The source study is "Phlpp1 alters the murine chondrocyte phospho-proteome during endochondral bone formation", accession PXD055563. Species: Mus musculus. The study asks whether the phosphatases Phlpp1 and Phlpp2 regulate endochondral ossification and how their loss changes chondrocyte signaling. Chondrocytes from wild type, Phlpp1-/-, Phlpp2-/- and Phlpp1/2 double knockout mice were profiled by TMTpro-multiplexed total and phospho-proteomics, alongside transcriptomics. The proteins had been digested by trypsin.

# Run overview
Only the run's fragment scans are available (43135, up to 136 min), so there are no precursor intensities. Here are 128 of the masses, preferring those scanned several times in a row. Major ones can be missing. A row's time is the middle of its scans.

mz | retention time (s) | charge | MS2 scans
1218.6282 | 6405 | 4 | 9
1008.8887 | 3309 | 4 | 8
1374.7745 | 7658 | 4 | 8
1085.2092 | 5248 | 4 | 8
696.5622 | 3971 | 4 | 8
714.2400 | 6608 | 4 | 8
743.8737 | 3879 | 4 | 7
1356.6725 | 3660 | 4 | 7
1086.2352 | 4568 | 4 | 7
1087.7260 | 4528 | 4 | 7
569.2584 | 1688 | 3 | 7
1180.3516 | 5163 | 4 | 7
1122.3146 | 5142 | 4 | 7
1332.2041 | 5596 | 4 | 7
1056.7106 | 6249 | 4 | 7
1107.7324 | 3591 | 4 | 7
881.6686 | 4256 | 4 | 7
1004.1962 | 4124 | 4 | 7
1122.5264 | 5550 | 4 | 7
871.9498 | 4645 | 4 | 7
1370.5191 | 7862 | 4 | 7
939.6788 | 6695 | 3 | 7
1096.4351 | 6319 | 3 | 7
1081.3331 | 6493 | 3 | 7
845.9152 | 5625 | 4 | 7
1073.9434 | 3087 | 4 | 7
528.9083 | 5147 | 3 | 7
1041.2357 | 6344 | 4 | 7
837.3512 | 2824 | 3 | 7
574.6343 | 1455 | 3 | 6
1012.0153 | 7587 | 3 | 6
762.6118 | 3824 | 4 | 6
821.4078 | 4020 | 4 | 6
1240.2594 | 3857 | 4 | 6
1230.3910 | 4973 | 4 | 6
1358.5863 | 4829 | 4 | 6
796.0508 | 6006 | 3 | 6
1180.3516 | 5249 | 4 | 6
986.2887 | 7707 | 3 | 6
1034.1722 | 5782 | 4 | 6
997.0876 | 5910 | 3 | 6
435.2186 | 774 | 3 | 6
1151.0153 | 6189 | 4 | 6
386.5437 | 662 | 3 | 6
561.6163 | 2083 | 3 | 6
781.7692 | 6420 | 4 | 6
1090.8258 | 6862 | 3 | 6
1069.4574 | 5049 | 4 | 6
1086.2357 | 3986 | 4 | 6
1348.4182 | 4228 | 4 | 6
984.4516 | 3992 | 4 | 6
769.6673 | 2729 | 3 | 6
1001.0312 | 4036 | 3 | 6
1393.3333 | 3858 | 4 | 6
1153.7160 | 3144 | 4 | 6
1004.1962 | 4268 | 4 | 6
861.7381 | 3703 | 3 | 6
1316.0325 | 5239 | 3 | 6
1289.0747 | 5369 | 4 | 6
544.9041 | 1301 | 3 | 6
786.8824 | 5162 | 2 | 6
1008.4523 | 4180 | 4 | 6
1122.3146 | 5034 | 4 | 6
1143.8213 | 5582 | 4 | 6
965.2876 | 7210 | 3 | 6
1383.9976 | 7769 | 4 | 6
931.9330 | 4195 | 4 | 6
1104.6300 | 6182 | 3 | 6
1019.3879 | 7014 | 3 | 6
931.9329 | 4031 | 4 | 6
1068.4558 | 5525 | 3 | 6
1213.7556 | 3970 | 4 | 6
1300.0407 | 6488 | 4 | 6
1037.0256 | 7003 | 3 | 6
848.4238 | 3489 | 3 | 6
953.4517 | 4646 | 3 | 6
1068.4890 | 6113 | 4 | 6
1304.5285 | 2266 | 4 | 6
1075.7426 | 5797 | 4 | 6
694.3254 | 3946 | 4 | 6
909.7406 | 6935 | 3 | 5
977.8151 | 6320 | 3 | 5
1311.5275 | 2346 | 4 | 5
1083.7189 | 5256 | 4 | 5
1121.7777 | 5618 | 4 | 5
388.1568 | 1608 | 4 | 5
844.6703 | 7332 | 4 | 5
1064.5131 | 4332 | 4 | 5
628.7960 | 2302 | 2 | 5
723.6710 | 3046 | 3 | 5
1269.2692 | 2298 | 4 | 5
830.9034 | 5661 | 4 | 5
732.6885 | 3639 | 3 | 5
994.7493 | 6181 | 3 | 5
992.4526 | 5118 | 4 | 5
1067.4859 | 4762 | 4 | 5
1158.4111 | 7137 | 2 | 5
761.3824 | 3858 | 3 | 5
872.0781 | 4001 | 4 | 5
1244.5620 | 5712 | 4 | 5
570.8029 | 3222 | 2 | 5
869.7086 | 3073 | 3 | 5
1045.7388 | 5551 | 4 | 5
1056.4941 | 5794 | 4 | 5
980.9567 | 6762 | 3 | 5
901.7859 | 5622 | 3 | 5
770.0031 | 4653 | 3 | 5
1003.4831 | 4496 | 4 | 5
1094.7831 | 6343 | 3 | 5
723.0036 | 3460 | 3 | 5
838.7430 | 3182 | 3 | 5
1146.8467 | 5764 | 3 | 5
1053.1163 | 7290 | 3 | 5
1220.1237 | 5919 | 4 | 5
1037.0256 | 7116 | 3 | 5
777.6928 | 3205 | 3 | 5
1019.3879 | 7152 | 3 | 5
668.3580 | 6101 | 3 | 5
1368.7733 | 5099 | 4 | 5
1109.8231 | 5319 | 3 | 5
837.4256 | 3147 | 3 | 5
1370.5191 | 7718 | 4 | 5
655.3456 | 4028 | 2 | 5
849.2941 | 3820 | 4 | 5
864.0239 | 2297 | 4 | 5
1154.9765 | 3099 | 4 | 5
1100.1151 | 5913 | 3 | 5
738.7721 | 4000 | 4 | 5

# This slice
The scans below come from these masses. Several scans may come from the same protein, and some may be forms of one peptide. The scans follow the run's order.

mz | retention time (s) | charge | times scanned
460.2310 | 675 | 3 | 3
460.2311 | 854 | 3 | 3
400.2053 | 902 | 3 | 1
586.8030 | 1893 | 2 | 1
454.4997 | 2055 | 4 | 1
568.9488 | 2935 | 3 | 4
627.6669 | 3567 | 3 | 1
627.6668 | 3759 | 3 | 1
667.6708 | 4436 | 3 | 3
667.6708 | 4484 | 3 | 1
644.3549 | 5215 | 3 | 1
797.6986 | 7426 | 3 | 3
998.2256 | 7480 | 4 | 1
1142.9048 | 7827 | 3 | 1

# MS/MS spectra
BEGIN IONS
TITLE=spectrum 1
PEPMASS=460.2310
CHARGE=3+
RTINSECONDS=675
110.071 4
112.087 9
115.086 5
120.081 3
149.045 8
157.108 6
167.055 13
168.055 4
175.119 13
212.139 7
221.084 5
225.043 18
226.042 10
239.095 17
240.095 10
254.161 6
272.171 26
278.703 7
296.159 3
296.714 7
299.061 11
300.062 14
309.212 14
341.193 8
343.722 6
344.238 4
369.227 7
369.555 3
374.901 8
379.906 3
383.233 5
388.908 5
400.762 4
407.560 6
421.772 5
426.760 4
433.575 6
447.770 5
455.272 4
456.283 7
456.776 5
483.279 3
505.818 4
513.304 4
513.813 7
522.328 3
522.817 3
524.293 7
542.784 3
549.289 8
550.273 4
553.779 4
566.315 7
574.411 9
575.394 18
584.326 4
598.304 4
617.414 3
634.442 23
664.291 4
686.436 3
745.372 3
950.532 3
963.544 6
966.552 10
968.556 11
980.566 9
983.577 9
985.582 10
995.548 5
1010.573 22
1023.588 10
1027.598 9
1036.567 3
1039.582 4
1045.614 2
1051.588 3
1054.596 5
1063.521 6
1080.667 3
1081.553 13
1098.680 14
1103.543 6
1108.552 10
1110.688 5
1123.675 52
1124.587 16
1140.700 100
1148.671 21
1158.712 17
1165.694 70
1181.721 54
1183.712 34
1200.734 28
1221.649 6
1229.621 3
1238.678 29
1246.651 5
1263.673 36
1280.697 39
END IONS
Peptide: unknown

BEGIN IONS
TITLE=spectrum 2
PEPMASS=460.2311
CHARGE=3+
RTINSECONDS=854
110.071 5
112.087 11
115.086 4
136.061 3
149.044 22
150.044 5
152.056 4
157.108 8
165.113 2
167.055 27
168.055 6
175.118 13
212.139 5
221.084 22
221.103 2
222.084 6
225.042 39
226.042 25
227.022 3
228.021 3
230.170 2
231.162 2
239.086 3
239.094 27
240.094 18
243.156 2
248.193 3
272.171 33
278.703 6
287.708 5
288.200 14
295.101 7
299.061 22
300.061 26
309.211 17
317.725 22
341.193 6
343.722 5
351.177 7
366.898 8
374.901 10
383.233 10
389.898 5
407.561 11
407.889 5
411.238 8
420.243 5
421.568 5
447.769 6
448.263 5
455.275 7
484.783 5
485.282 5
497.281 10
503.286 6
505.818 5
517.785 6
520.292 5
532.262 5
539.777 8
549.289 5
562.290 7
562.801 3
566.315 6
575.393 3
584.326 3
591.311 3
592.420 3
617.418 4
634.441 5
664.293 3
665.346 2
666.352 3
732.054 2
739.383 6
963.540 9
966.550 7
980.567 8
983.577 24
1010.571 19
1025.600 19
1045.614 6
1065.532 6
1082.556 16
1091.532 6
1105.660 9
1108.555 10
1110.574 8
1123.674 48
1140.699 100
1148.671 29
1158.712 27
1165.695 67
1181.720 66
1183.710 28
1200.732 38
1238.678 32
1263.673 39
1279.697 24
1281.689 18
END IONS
Peptide: no confident match

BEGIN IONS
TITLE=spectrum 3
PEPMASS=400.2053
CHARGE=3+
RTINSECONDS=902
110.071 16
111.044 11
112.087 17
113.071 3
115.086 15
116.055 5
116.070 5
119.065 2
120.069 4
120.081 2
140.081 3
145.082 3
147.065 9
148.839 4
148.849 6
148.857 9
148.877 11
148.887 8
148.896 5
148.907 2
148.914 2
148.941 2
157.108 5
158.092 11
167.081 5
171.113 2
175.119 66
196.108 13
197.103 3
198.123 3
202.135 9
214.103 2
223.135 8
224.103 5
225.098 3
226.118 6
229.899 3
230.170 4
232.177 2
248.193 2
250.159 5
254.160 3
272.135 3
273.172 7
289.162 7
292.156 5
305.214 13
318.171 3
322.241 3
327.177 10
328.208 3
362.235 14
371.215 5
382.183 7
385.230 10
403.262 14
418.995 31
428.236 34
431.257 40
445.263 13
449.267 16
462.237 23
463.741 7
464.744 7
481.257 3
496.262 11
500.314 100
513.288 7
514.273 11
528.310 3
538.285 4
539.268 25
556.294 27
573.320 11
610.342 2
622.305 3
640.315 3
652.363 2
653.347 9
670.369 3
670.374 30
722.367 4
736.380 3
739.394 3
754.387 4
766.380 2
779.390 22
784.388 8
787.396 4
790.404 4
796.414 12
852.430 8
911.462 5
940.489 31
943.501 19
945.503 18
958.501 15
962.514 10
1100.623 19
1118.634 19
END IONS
Peptide: [TMTpro]-GS[Phospho]PQGGRR
Est. probability: 0.99
Source protein: F-actin-uncapping protein LRRC16A (Carmil1, Q6EDY6)
Matched peaks: 112.087 -> Imm-R-NH3, 157.108 -> y1-H2O+, 158.092 -> y1-NH3+, 175.119 -> y1+, 223.135 -> y4++, 305.214 -> tag ion, 327.177 -> y6-NH3++, 362.235 -> b1+, 371.215 -> y3-NH3+, 428.236 -> y4-NH3+, 431.257 -> b2-H3PO4+, 445.263 -> y4+, 496.262 -> internal PQGGR, 528.310 -> b3-H3PO4+, 556.294 -> y5-NH3+, 573.320 -> y5+, 653.347 -> y6-NH3+, 670.374 -> y6+, 739.394 -> y7-H3PO4+

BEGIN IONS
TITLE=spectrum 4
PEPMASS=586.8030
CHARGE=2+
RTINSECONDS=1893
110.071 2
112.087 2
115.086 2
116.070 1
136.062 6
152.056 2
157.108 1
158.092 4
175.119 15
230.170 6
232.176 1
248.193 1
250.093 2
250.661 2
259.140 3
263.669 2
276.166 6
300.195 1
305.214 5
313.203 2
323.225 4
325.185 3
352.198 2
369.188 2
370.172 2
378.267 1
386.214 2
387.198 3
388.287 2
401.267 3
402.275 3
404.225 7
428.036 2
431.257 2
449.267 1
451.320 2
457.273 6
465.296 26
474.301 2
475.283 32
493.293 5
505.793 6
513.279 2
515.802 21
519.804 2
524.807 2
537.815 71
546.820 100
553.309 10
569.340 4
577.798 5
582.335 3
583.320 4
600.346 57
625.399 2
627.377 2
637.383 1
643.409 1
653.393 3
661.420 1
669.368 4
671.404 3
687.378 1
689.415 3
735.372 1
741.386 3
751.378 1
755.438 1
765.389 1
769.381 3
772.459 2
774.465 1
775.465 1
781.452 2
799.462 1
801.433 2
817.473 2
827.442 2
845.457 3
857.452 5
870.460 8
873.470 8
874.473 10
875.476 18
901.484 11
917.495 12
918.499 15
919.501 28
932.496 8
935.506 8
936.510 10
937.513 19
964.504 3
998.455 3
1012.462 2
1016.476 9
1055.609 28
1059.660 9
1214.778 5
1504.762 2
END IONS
Peptide: [TMTpro]-TS[Phospho]PVQTR
Est. probability: 0.65
Runners-up: [TMTpro]-T[Phospho]SPVQTR 0.35
Positional isomers that this scan does not fully resolve.
Source protein: FAS-associated factor 1 (Faf1, P54731)
Matched peaks for the first candidate: 112.087 -> Imm-R-NH3, 157.108 -> y1-H2O+, 158.092 -> y1-NH3+, 175.119 -> y1+, 259.140 -> y2-NH3+, 276.166 -> y2+, 305.214 -> tag ion, 325.185 -> internal PVQ, 378.267 -> a1+, 386.214 -> y3-H2O+, 387.198 -> y3-NH3+, 404.225 -> y3+, 475.283 -> b2-H3PO4+, 537.815 -> parent-H3PO4++, 577.798 -> parent-H2O++, 582.335 -> y5-H2O+, 583.320 -> y5-NH3+, 600.346 -> y5+, 669.368 -> y6-H3PO4+, 671.404 -> b4-H3PO4+, 741.386 -> a4+, 751.378 -> b4-H2O+, 769.381 -> b4+, 799.462 -> b5-H3PO4+

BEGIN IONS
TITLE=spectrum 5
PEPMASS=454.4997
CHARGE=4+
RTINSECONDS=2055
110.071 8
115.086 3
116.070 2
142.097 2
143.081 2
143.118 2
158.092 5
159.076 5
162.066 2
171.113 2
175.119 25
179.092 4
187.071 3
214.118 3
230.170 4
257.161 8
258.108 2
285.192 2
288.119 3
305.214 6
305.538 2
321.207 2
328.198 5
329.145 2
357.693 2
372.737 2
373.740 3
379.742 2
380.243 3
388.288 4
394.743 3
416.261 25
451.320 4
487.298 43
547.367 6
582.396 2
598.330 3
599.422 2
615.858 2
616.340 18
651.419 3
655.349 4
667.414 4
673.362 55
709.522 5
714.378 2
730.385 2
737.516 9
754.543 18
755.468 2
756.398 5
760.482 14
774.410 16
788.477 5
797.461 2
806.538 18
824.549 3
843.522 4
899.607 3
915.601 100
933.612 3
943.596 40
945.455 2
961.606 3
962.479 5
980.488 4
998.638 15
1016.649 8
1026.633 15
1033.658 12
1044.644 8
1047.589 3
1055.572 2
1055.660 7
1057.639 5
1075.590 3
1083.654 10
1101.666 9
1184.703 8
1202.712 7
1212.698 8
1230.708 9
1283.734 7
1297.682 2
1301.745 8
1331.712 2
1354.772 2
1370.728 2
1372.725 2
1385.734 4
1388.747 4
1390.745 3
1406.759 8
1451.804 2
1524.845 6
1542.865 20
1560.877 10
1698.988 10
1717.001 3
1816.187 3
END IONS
Peptide: [TMTpro]-K[TMTpro]S[Phospho]HTGEAAAVR
Est. probability: 0.75
Runners-up: [TMTpro]-K[TMTpro]SHT[Phospho]GEAAAVR 0.25
Positional isomers that this scan does not fully resolve.
Source protein: Bcl-2-like protein 13 (Bcl2l13, P59017)
Matched peaks for the first candidate: 110.071 -> Imm-H, 115.086 -> internal AA-CO, 143.081 -> internal AA, 143.118 -> internal AV-CO, 158.092 -> y1-NH3+, 159.076 -> internal TG, 171.113 -> internal AV, 175.119 -> y1+, 187.071 -> internal GE, 214.118 -> internal AAA, 257.161 -> y2-NH3+, 258.108 -> internal GEA, 288.119 -> internal TGE, 305.214 -> tag ion, 328.198 -> y3-NH3+, 329.145 -> internal GEAA, 416.261 -> y4+, 487.298 -> y5+, 598.330 -> y6-H2O+, 615.858 -> b6-H3PO4++, 616.340 -> y6+, 655.349 -> y7-H2O+, 673.362 -> y7+, 709.522 -> a1+, 737.516 -> b1+, 756.398 -> y8-H2O+, 774.410 -> y8+, 806.538 -> b2-H3PO4+, 943.596 -> b3-H3PO4+, 980.488 -> y10-H3PO4+, 1044.644 -> b4-H3PO4+, 1101.666 -> b5-H3PO4+, 1230.708 -> b6-H3PO4+, 1301.745 -> b7-H3PO4+

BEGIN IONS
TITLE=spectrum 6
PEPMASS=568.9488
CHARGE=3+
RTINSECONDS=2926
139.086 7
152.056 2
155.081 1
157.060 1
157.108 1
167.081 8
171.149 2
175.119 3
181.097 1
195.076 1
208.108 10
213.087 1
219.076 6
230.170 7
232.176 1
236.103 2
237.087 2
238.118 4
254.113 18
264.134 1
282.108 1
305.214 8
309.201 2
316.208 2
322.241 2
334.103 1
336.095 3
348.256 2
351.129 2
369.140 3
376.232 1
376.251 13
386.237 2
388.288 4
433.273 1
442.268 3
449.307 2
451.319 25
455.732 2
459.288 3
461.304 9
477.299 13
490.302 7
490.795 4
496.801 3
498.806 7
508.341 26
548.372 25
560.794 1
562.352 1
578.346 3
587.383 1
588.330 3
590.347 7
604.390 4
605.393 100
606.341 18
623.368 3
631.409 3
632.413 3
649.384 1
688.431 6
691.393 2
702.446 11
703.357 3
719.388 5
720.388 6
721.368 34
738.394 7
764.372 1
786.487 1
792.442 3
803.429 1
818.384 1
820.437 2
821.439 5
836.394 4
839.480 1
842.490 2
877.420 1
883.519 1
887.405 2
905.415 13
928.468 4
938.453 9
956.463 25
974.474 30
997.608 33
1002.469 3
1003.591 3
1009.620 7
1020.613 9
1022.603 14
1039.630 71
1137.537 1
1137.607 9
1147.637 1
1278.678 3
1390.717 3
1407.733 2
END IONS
Peptide: [TMTpro]-ATEDDS[Phospho]PPGK[TMTpro]
Est. probability: 0.99
Source protein: Poly [ADP-ribose] polymerase 2 (Parp2, O88554)
Matched peaks: 305.214 -> tag ion, 348.256 -> a1+, 376.251 -> b1+, 386.237 -> y5-H3PO4++, 449.307 -> a2+, 451.319 -> y1+, 459.288 -> b2-H2O+, 477.299 -> b2+, 508.341 -> y2+, 578.346 -> a3+, 587.383 -> y3-H2O+, 588.330 -> b3-H2O+, 605.393 -> y3+, 606.341 -> b3+, 702.446 -> y4+, 703.357 -> b4-H2O+, 721.368 -> b4+, 818.384 -> b5-H2O+, 836.394 -> b5+, 905.415 -> b6-H3PO4+, 1002.469 -> b7-H3PO4+

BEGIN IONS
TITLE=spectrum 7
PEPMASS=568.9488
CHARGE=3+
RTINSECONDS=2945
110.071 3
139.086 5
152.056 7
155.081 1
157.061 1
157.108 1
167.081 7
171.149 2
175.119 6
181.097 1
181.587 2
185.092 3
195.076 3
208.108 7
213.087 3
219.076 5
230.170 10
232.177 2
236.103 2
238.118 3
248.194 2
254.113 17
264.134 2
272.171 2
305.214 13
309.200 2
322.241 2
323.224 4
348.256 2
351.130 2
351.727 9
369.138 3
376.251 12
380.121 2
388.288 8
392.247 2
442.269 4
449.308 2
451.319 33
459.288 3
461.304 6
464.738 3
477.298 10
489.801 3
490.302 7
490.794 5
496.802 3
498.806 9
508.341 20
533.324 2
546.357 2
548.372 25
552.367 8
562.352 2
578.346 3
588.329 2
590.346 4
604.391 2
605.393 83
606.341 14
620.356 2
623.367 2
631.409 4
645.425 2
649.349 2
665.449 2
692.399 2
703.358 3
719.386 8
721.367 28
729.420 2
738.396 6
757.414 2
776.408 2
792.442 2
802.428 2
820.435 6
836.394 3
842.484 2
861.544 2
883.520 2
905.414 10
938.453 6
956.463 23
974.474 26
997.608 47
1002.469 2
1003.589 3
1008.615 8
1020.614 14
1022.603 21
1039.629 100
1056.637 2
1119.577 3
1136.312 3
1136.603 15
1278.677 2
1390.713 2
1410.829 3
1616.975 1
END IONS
The same precursor as scan 6 and at about the same time. Recurring here: that scan's b1+, b2+, b3+, b4+, b5+, y1+, y2+ and y3+.
Peptide: [TMTpro]-ATEDDS[Phospho]PPGK[TMTpro]
Est. probability: 0.99
Source protein: Poly [ADP-ribose] polymerase 2 (Parp2, O88554)
Matched peaks: 305.214 -> tag ion, 348.256 -> a1+, 351.727 -> y4++, 376.251 -> b1+, 449.308 -> a2+, 451.319 -> y1+, 459.288 -> b2-H2O+, 477.298 -> b2+, 508.341 -> y2+, 578.346 -> a3+, 588.329 -> b3-H2O+, 605.393 -> y3+, 606.341 -> b3+, 703.358 -> b4-H2O+, 721.367 -> b4+, 836.394 -> b5+, 905.414 -> b6-H3PO4+, 1002.469 -> b7-H3PO4+

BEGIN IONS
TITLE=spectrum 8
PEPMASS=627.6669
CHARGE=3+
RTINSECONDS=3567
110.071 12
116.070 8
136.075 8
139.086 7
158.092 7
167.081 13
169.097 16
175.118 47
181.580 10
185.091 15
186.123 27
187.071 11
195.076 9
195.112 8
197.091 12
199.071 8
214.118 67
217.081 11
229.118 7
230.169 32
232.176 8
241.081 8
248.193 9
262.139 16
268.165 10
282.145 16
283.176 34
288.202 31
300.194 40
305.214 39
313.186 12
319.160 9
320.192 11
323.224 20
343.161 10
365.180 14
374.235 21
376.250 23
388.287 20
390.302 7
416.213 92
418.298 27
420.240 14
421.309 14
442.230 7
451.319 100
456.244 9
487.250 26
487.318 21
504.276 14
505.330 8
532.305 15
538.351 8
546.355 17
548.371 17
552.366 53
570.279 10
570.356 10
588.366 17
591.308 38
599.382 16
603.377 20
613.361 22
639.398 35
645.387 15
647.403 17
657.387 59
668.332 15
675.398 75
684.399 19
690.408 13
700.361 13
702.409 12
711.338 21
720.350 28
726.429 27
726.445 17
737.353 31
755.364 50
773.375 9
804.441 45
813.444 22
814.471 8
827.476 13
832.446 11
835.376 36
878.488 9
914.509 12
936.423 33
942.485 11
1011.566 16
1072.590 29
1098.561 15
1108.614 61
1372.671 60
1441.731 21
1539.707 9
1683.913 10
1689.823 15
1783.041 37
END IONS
Peptide: [TMTpro]-S[Phospho]ITSPPSTSSTK[TMTpro]
Est. probability: 0.80
Runners-up: [TMTpro]-SIT[Phospho]SPPSTSSTK[TMTpro] 0.10; [TMTpro]-SITS[Phospho]PPSTSSTK[TMTpro] 0.05
Positional isomers that this scan does not fully resolve.
Source protein: Isoform NFIX2 of Nuclear factor 1 X-type (Nfix, P70257-2) (or a close relative)
Matched peaks for the first candidate: 282.145 -> internal SPP, 305.214 -> tag ion, 451.319 -> y1+, 487.318 -> b2-H3PO4+, 552.366 -> y2+, 588.366 -> b3-H3PO4+, 639.398 -> y3+, 668.332 -> b3-H2O+, 675.398 -> b4-H3PO4+, 726.429 -> y4+, 755.364 -> b4-H2O+, 773.375 -> b4+, 827.476 -> y5+, 914.509 -> y6+, 1011.566 -> y7+, 1108.614 -> y8+

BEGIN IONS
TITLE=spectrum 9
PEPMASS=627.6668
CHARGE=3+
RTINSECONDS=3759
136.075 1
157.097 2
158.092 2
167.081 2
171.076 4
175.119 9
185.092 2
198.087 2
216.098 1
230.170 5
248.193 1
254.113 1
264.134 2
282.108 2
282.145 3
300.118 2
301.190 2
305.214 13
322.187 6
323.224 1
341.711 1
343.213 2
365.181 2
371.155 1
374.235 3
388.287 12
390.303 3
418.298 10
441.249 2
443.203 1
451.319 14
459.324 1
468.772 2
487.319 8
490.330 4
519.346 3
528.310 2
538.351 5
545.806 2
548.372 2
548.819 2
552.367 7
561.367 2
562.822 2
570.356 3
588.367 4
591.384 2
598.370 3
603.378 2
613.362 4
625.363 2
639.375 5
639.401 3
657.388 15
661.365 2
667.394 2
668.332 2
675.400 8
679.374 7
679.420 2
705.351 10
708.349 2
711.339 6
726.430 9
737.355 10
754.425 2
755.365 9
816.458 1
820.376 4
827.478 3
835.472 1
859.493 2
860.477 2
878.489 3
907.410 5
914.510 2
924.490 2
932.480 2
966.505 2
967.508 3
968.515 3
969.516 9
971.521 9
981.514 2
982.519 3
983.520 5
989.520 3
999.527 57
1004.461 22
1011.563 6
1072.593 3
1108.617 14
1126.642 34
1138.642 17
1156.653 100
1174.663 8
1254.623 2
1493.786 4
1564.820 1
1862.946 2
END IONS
Peptide: [TMTpro]-S[Phospho]ITSPPSTSSTK[TMTpro]
Est. probability: 0.90
Source protein: Isoform NFIX2 of Nuclear factor 1 X-type (Nfix, P70257-2) (or a close relative)
Matched peaks: 305.214 -> tag ion, 451.319 -> y1+, 487.319 -> b2-H3PO4+, 545.806 -> y8-H2O++, 552.367 -> y2+, 588.367 -> b3-H3PO4+, 639.401 -> y3+, 668.332 -> b3-H2O+, 675.400 -> b4-H3PO4+, 726.430 -> y4+, 755.365 -> b4-H2O+, 827.478 -> y5+, 914.510 -> y6+, 1011.563 -> y7+, 1108.617 -> y8+

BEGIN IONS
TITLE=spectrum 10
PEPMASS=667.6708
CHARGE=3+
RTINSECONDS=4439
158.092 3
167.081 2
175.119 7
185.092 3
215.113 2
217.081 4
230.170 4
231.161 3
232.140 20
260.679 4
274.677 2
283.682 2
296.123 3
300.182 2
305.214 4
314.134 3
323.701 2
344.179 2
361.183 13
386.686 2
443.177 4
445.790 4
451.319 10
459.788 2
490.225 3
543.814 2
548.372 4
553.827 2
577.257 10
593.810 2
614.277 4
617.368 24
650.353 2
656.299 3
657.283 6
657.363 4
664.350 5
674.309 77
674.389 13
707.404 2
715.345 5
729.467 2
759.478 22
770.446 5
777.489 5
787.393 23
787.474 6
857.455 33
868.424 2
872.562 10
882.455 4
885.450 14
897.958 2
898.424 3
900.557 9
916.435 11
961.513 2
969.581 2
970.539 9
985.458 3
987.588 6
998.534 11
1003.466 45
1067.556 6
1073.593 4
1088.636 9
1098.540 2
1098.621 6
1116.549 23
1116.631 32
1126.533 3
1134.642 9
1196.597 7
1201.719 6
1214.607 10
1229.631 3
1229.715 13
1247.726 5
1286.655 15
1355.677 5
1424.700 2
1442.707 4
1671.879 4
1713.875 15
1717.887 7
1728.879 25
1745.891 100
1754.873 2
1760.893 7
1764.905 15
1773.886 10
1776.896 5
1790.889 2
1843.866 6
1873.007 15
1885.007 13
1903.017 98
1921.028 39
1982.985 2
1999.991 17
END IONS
Peptide: [TMTpro]-RSS[Phospho]GLISELPSEEGR
Est. probability: 0.90
Runners-up: [TMTpro]-RS[Phospho]SGLISELPSEEGR 0.05
Positional isomers that this scan does not fully resolve.
Source protein: F-actin-uncapping protein LRRC16A (Carmil1, Q6EDY6)
Matched peaks for the first candidate: 158.092 -> y1-NH3+, 167.081 -> internal PS-H2O, 175.119 -> y1+, 185.092 -> internal PS, 215.113 -> y2-NH3+, 217.081 -> internal SE, 231.161 -> b1++, 232.140 -> y2+, 274.677 -> b2++, 296.123 -> internal PSE-H2O, 305.214 -> tag ion, 314.134 -> internal PSE, 361.183 -> y3+, 386.686 -> b4++, 443.177 -> internal PSEE, 490.225 -> y4+, 577.257 -> y5+, 617.368 -> b3-H3PO4+, 656.299 -> y6-H2O+, 657.283 -> y6-NH3+, 664.350 -> b9++, 674.309 -> y6+, 674.389 -> b4-H3PO4+, 707.404 -> b11-H3PO4++, 715.345 -> b3+, 787.393 -> y7+, 787.474 -> b5-H3PO4+, 857.455 -> a5+, 868.424 -> b5-NH3+, 885.450 -> b5+, 898.424 -> y8-H2O+, 900.557 -> b6-H3PO4+, 916.435 -> y8+, 970.539 -> a6+, 985.458 -> y9-H2O+, 987.588 -> b7-H3PO4+, 998.534 -> b6+, 1003.466 -> y9+, 1067.556 -> b7-H2O+, 1098.540 -> y10-H2O+, 1116.549 -> y10+, 1116.631 -> b8-H3PO4+, 1196.597 -> b8-H2O+, 1214.607 -> b8+, 1229.631 -> y11+, 1229.715 -> b9-H3PO4+, 1286.655 -> y12+, 1355.677 -> y13-H3PO4+, 1442.707 -> y14-H3PO4+, 1671.879 -> b13-H3PO4+

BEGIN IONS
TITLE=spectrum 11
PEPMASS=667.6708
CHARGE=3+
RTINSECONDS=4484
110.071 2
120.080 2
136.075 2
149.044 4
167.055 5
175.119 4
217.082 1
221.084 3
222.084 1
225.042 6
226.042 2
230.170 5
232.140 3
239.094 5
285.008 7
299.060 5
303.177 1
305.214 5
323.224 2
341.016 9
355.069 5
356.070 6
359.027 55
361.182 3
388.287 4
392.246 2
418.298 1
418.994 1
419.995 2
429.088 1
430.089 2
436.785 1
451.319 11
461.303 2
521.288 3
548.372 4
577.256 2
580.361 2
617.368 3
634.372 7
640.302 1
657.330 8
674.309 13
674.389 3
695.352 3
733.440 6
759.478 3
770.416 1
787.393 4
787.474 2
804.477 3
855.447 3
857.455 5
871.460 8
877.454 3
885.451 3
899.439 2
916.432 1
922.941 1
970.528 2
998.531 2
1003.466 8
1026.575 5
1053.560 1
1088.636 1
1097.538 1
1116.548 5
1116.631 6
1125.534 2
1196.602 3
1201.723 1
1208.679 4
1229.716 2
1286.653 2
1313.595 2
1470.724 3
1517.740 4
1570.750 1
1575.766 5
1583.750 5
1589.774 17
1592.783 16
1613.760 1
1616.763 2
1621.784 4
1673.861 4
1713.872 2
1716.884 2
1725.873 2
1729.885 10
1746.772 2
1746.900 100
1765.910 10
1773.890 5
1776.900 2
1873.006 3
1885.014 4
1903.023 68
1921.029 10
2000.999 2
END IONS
Same precursor as scan 10. Recurring here: scan 10's y3+, y5+, y6+, y7+, y8+, y9+, y10+ and y12+.
Peptide: [TMTpro]-RSS[Phospho]GLISELPSEEGR
Est. probability: 0.50
Runners-up: [TMTpro]-RS[Phospho]SGLISELPSEEGR 0.40
Positional isomers that this scan does not fully resolve.
Source protein: F-actin-uncapping protein LRRC16A (Carmil1, Q6EDY6)
Matched peaks for the first candidate: 175.119 -> y1+, 232.140 -> y2+, 305.214 -> tag ion, 361.182 -> y3+, 577.256 -> y5+, 617.368 -> b3-H3PO4+, 674.309 -> y6+, 674.389 -> b4-H3PO4+, 787.393 -> y7+, 787.474 -> b5-H3PO4+, 857.455 -> a5+, 885.451 -> b5+, 916.432 -> y8+, 998.531 -> b6+, 1003.466 -> y9+, 1116.548 -> y10+, 1116.631 -> b8-H3PO4+, 1196.602 -> b8-H2O+, 1229.716 -> b9-H3PO4+, 1286.653 -> y12+, 2000.999 -> parent+
Probably co-isolated: [TMTpro]-SELVANNVTLPAGEQR (3+), giving 303.177 -> y2+, 521.288 -> b2+, 634.372 -> b3+, 657.330 -> y6+, 733.440 -> b4+, 770.416 -> y7+, 804.477 -> b5+, 871.460 -> y8+, 970.528 -> y9+

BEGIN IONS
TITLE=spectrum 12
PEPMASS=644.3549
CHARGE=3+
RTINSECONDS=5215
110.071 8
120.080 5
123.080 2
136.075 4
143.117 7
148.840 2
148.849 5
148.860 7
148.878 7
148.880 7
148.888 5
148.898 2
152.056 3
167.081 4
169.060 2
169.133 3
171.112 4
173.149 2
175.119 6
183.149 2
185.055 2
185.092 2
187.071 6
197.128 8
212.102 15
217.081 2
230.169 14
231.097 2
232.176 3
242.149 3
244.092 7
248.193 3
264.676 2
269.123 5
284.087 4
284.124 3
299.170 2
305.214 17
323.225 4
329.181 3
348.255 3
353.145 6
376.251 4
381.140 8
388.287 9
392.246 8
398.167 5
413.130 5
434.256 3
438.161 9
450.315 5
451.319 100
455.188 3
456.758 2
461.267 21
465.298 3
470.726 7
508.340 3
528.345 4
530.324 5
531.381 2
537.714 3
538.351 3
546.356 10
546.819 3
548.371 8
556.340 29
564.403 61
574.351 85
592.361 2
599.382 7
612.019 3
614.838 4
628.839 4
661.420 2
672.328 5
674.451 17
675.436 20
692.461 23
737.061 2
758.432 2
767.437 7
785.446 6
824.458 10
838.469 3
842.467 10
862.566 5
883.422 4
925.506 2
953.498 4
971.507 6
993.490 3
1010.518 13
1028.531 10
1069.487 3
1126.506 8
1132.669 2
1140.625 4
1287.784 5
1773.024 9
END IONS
Peptide: [TMTpro]-SS[Phospho]LPNGEGLQLK[TMTpro]
Est. probability: 0.98
Source protein: Protein phosphatase 1H (Ppm1h, Q3UYC0)
Matched peaks: 143.117 -> internal GL-CO, 169.060 -> internal GE-H2O, 171.112 -> internal GL, 187.071 -> internal GE, 212.102 -> internal PN, 242.149 -> internal LQ, 244.092 -> internal GEG, 269.123 -> internal PNG, 299.170 -> internal GLQ, 305.214 -> tag ion, 392.246 -> b1+, 398.167 -> internal PNGE, 451.319 -> y1+, 455.188 -> internal PNGEG, 461.267 -> b2-H3PO4+, 564.403 -> y2+, 574.351 -> b3-H3PO4+, 672.328 -> b3+, 674.451 -> y3-H2O+, 675.436 -> y3-NH3+, 692.461 -> y3+, 785.446 -> b5-H3PO4+, 842.467 -> b6-H3PO4+, 862.566 -> y5+, 883.422 -> b5+, 971.507 -> b7-H3PO4+, 1028.531 -> b8-H3PO4+, 1069.487 -> b7+, 1126.506 -> b8+

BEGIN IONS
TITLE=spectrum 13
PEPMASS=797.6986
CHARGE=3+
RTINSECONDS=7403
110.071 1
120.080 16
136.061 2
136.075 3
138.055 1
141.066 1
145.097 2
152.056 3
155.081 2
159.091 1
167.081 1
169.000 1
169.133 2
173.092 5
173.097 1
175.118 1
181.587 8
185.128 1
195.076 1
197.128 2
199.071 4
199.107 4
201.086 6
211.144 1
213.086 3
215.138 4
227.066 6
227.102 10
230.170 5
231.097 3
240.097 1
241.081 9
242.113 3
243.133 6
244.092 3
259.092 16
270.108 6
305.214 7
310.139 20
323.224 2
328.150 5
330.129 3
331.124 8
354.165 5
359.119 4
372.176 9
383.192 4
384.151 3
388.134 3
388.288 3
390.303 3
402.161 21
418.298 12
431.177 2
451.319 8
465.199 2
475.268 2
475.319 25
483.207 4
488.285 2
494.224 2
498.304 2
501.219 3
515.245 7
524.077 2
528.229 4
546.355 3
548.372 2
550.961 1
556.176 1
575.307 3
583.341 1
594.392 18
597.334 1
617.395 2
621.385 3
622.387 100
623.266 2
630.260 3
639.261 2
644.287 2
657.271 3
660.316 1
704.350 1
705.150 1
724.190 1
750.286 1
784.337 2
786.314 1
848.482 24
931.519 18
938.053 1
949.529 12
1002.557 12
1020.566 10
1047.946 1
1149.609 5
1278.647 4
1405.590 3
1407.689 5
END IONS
Peptide: [TMTpro]-IGFPETAEEELEEIAS[Phospho]EN
Est. probability: 0.99
Source protein: Serine-threonine kinase receptor-associated protein (Strap, Q9Z1Z2)
Matched peaks: 120.080 -> Imm-F, 145.097 -> internal TA-CO, 155.081 -> internal TA-H2O, 173.092 -> internal TA, 185.128 -> internal IA, 199.107 -> internal PE-CO, 201.086 -> internal AE, 213.086 -> internal ET-H2O, 215.138 -> internal EL-CO, 227.102 -> internal PE, 231.097 -> internal ET, 241.081 -> internal EE-H2O, 243.133 -> internal EL, 244.092 -> y2-H2O+, 259.092 -> internal EE, 305.214 -> tag ion, 310.139 -> internal PET-H2O, 328.150 -> internal PET, 330.129 -> internal AEE, 331.124 -> y3-H3PO4+, 354.165 -> internal EEL-H2O, 372.176 -> internal EEL, 388.134 -> internal EEE, 390.303 -> a1+, 402.161 -> y4-H3PO4+, 418.298 -> b1+, 431.177 -> internal ETAE, 475.319 -> b2+, 501.219 -> internal EEEL, 515.245 -> y5-H3PO4+, 528.229 -> internal PETAE, 594.392 -> a3+, 622.387 -> b3+, 644.287 -> y6-H3PO4+, 657.271 -> internal PETAEE, 848.482 -> b5+, 931.519 -> b6-H2O+, 949.529 -> b6+, 1002.557 -> b7-H2O+, 1020.566 -> b7+, 1149.609 -> b8+, 1278.647 -> b9+, 1407.689 -> b10+

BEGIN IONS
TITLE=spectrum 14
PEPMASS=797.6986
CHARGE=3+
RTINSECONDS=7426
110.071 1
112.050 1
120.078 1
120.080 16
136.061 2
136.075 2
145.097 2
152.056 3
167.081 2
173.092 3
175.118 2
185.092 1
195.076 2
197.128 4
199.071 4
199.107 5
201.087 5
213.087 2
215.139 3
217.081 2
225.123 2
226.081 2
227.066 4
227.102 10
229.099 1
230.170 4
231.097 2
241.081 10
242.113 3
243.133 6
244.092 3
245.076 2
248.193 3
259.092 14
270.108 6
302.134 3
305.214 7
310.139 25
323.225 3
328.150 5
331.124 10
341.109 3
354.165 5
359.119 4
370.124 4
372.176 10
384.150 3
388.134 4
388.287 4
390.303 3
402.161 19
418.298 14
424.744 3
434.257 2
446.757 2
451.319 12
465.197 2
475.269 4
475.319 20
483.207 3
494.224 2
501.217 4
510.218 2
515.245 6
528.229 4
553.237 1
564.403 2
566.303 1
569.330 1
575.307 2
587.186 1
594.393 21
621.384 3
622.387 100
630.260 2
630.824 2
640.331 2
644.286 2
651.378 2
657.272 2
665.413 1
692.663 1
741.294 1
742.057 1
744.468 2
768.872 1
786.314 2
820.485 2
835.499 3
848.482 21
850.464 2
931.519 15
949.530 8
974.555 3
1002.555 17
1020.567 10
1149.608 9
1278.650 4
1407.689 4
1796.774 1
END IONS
Same precursor as scan 13 and at about the same time. Shared peaks include that scan's b2+, b3+, b5+, b6+, b7+, b8+, b9+ and b10+.
Peptide: [TMTpro]-IGFPETAEEELEEIAS[Phospho]EN
Est. probability: 0.99
Source protein: Serine-threonine kinase receptor-associated protein (Strap, Q9Z1Z2)
Matched peaks: 120.080 -> Imm-F, 145.097 -> internal TA-CO, 173.092 -> internal TA, 199.107 -> internal PE-CO, 201.087 -> internal AE, 213.087 -> internal ET-H2O, 215.139 -> internal EL-CO, 225.123 -> internal EL-H2O, 227.102 -> internal PE, 231.097 -> internal ET, 241.081 -> internal EE-H2O, 243.133 -> internal EL, 244.092 -> y2-H2O+, 245.076 -> y2-NH3+, 259.092 -> internal EE, 302.134 -> internal ETA, 305.214 -> tag ion, 310.139 -> internal PET-H2O, 328.150 -> internal PET, 331.124 -> y3-H3PO4+, 354.165 -> internal EEL-H2O, 370.124 -> internal EEE-H2O, 372.176 -> internal EEL, 388.134 -> internal EEE, 390.303 -> a1+, 402.161 -> y4-H3PO4+, 418.298 -> b1+, 475.319 -> b2+, 501.217 -> internal EEEL, 515.245 -> y5-H3PO4+, 528.229 -> internal PETAE, 594.393 -> a3+, 622.387 -> b3+, 644.286 -> y6-H3PO4+, 657.272 -> internal PETAEE, 820.485 -> a5+, 848.482 -> b5+, 931.519 -> b6-H2O+, 949.530 -> b6+, 1002.555 -> b7-H2O+, 1020.567 -> b7+, 1149.608 -> b8+, 1278.650 -> b9+, 1407.689 -> b10+

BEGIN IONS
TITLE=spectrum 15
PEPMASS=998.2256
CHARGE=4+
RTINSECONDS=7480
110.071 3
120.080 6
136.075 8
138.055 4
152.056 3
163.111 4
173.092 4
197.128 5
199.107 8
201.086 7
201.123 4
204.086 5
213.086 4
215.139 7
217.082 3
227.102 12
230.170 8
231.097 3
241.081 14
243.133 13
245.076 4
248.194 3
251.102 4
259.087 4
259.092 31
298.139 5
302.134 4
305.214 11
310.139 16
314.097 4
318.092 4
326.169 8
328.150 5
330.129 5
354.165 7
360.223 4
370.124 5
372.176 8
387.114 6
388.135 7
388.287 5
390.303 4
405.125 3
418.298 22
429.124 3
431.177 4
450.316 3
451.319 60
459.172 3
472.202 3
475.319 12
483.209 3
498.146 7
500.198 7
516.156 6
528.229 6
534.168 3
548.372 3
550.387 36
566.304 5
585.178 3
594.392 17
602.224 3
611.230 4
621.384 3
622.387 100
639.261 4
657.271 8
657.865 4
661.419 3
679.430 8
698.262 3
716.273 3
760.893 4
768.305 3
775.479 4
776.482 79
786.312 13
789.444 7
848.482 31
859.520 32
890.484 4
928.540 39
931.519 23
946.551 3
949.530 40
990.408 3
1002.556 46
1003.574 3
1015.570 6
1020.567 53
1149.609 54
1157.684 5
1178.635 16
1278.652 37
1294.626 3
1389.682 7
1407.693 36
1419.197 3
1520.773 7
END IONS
Peptide: [TMTpro]-IGFPETAEEELEEIASEN[Deamidated]SDSIYS[Phospho]STPEVK[TMTpro]
Est. probability: 0.20
Runners-up: [TMTpro]-IGFPETAEEELEEIASENSDS[Phospho]IYSSTPEVK[TMTpro] at M+1 0.20; [TMTpro]-IGFPETAEEELEEIAS[Phospho]ENSDSIYSSTPEVK[TMTpro] at M+1 0.15; [TMTpro]-IGFPETAEEELEEIASENS[Phospho]DSIYSSTPEVK[TMTpro] at M+1 0.15
Source protein: Serine-threonine kinase receptor-associated protein (Strap, Q9Z1Z2), if the peptide is right
Matched peaks for the first candidate: 120.080 -> Imm-F, 136.075 -> Imm-Y, 173.092 -> internal TA, 199.107 -> internal TP, 201.086 -> internal AE, 201.123 -> internal SI, 213.086 -> internal ET-H2O, 215.139 -> internal EL-CO, 217.082 -> internal SE, 227.102 -> internal PE, 231.097 -> internal ET, 241.081 -> internal EE-H2O, 243.133 -> internal EL, 245.076 -> internal EN[Deamidated], 259.092 -> internal EE, 302.134 -> internal ETA, 305.214 -> tag ion, 310.139 -> internal PET-H2O, 318.092 -> internal N[Deamidated]SD, 326.169 -> internal PEV, 328.150 -> internal PET, 330.129 -> internal AEE, 354.165 -> internal EEL-H2O, 370.124 -> internal EEE-H2O, 372.176 -> internal EEL, 388.135 -> internal EEE, 390.303 -> a1+, 405.125 -> internal N[Deamidated]SDS, 418.298 -> b1+, 431.177 -> internal ETAE, 451.319 -> y1+, 459.172 -> internal AEEE, 475.319 -> b2+, 528.229 -> internal PETAE, 550.387 -> y2+, 594.392 -> a3+, 622.387 -> b3+, 657.271 -> internal PETAEE, 661.419 -> y3-H2O+, 679.430 -> y3+, 776.482 -> y4+, 848.482 -> b5+, 859.520 -> y5-H2O+, 931.519 -> b6-H2O+, 946.551 -> y6-H2O+, 949.530 -> b6+, 1002.556 -> b7-H2O+, 1020.567 -> b7+, 1149.609 -> b8+, 1278.652 -> b9+, 1294.626 -> y8+, 1389.682 -> b10-H2O+, 1407.693 -> b10+, 1520.773 -> b11+

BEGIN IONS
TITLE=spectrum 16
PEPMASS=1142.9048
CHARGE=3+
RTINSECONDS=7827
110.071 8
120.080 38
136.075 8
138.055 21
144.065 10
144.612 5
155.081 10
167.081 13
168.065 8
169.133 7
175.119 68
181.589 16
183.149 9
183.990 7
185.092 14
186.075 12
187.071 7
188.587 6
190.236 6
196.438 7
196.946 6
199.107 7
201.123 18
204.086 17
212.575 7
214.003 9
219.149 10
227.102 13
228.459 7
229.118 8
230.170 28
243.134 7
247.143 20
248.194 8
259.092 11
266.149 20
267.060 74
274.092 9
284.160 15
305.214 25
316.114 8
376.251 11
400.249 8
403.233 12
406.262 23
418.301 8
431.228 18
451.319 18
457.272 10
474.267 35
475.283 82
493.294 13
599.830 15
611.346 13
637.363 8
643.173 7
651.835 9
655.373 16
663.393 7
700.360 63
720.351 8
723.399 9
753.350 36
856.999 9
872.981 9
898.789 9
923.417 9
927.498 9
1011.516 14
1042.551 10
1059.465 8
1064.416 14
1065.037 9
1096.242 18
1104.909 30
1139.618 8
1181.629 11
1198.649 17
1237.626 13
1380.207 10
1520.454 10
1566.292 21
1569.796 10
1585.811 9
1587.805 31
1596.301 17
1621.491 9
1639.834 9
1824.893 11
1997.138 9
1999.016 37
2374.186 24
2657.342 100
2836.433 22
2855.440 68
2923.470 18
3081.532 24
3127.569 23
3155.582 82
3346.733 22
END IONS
Peptide: [TMTpro]-TS[Phospho]PTPSVFVELGEEELEAVTARPEAVER
Est. probability: 0.60
Runners-up: [TMTpro]-TSPT[Phospho]PSVFVELGEEELEAVTARPEAVER 0.30
Positional isomers that this scan does not fully resolve.
Source protein: Bcl-2-like protein 13 (Bcl2l13, P59017)
Matched peaks for the first candidate: 120.080 -> Imm-F, 175.119 -> y1+, 266.149 -> internal PSV-H2O, 284.160 -> internal PSV, 305.214 -> tag ion, 316.114 -> internal GEE, 403.233 -> y3+, 406.262 -> b1+, 431.228 -> internal PSVF, 474.267 -> y4+, 475.283 -> b2-H3PO4+, 599.830 -> y11++, 700.360 -> y6+, 753.350 -> b4-H2O+, 927.498 -> y8+, 1011.516 -> y9-NH3+, 1181.629 -> y11-NH3+, 1198.649 -> y11+, 2836.433 -> y26-H2O+, 2855.440 -> b24-H3PO4+, 2923.470 -> y27-H3PO4+

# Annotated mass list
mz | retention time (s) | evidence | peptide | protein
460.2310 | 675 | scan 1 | unknown | -
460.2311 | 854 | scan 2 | unknown | -
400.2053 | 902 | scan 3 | [TMTpro]-GS[Phospho]PQGGRR | Carmil1
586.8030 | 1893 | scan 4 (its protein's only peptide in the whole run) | [TMTpro]-TS[Phospho]PVQTR (site uncertain) | Faf1 (rests on one peptide)
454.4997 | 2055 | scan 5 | [TMTpro]-K[TMTpro]S[Phospho]HTGEAAAVR (site uncertain) | Bcl2l13
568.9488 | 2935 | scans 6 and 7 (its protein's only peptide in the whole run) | [TMTpro]-ATEDDS[Phospho]PPGK[TMTpro] | Parp2 (rests on one peptide)
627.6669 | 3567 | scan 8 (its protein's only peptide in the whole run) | [TMTpro]-S[Phospho]ITSPPSTSSTK[TMTpro] (site uncertain) | Nfix (or a close relative) (rests on one peptide)
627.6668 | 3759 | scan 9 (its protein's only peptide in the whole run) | [TMTpro]-S[Phospho]ITSPPSTSSTK[TMTpro] | Nfix (or a close relative) (rests on one peptide)
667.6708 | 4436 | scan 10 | [TMTpro]-RSS[Phospho]GLISELPSEEGR (site uncertain) | Carmil1
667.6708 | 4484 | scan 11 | [TMTpro]-RSS[Phospho]GLISELPSEEGR (site uncertain) | Carmil1
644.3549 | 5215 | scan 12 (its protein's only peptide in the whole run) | [TMTpro]-SS[Phospho]LPNGEGLQLK[TMTpro] | Ppm1h (rests on one peptide)
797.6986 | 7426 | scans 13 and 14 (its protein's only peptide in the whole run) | [TMTpro]-IGFPETAEEELEEIAS[Phospho]EN | Strap (rests on one peptide)
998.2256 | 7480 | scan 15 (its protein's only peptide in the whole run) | [TMTpro]-IGFPETAEEELEEIASEN[Deamidated]SDSIYS[Phospho]STPEVK[TMTpro] (only a guess) | Strap, if the peptide is right (rests on one peptide)
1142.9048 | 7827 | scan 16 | [TMTpro]-TS[Phospho]PTPSVFVELGEEELEAVTARPEAVER (site uncertain) | Bcl2l13

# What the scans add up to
- Scans 3, 10 and 11: 2 peptides of F-actin-uncapping protein LRRC16A (Carmil1, Q6EDY6). These scans cover residues 970-984 and 1152-1159 of its 1374 residues.
- Scans 5 and 16: 2 peptides of Bcl-2-like protein 13 (Bcl2l13, P59017). These scans cover residues 342-369 and 386-396 of its 434 residues.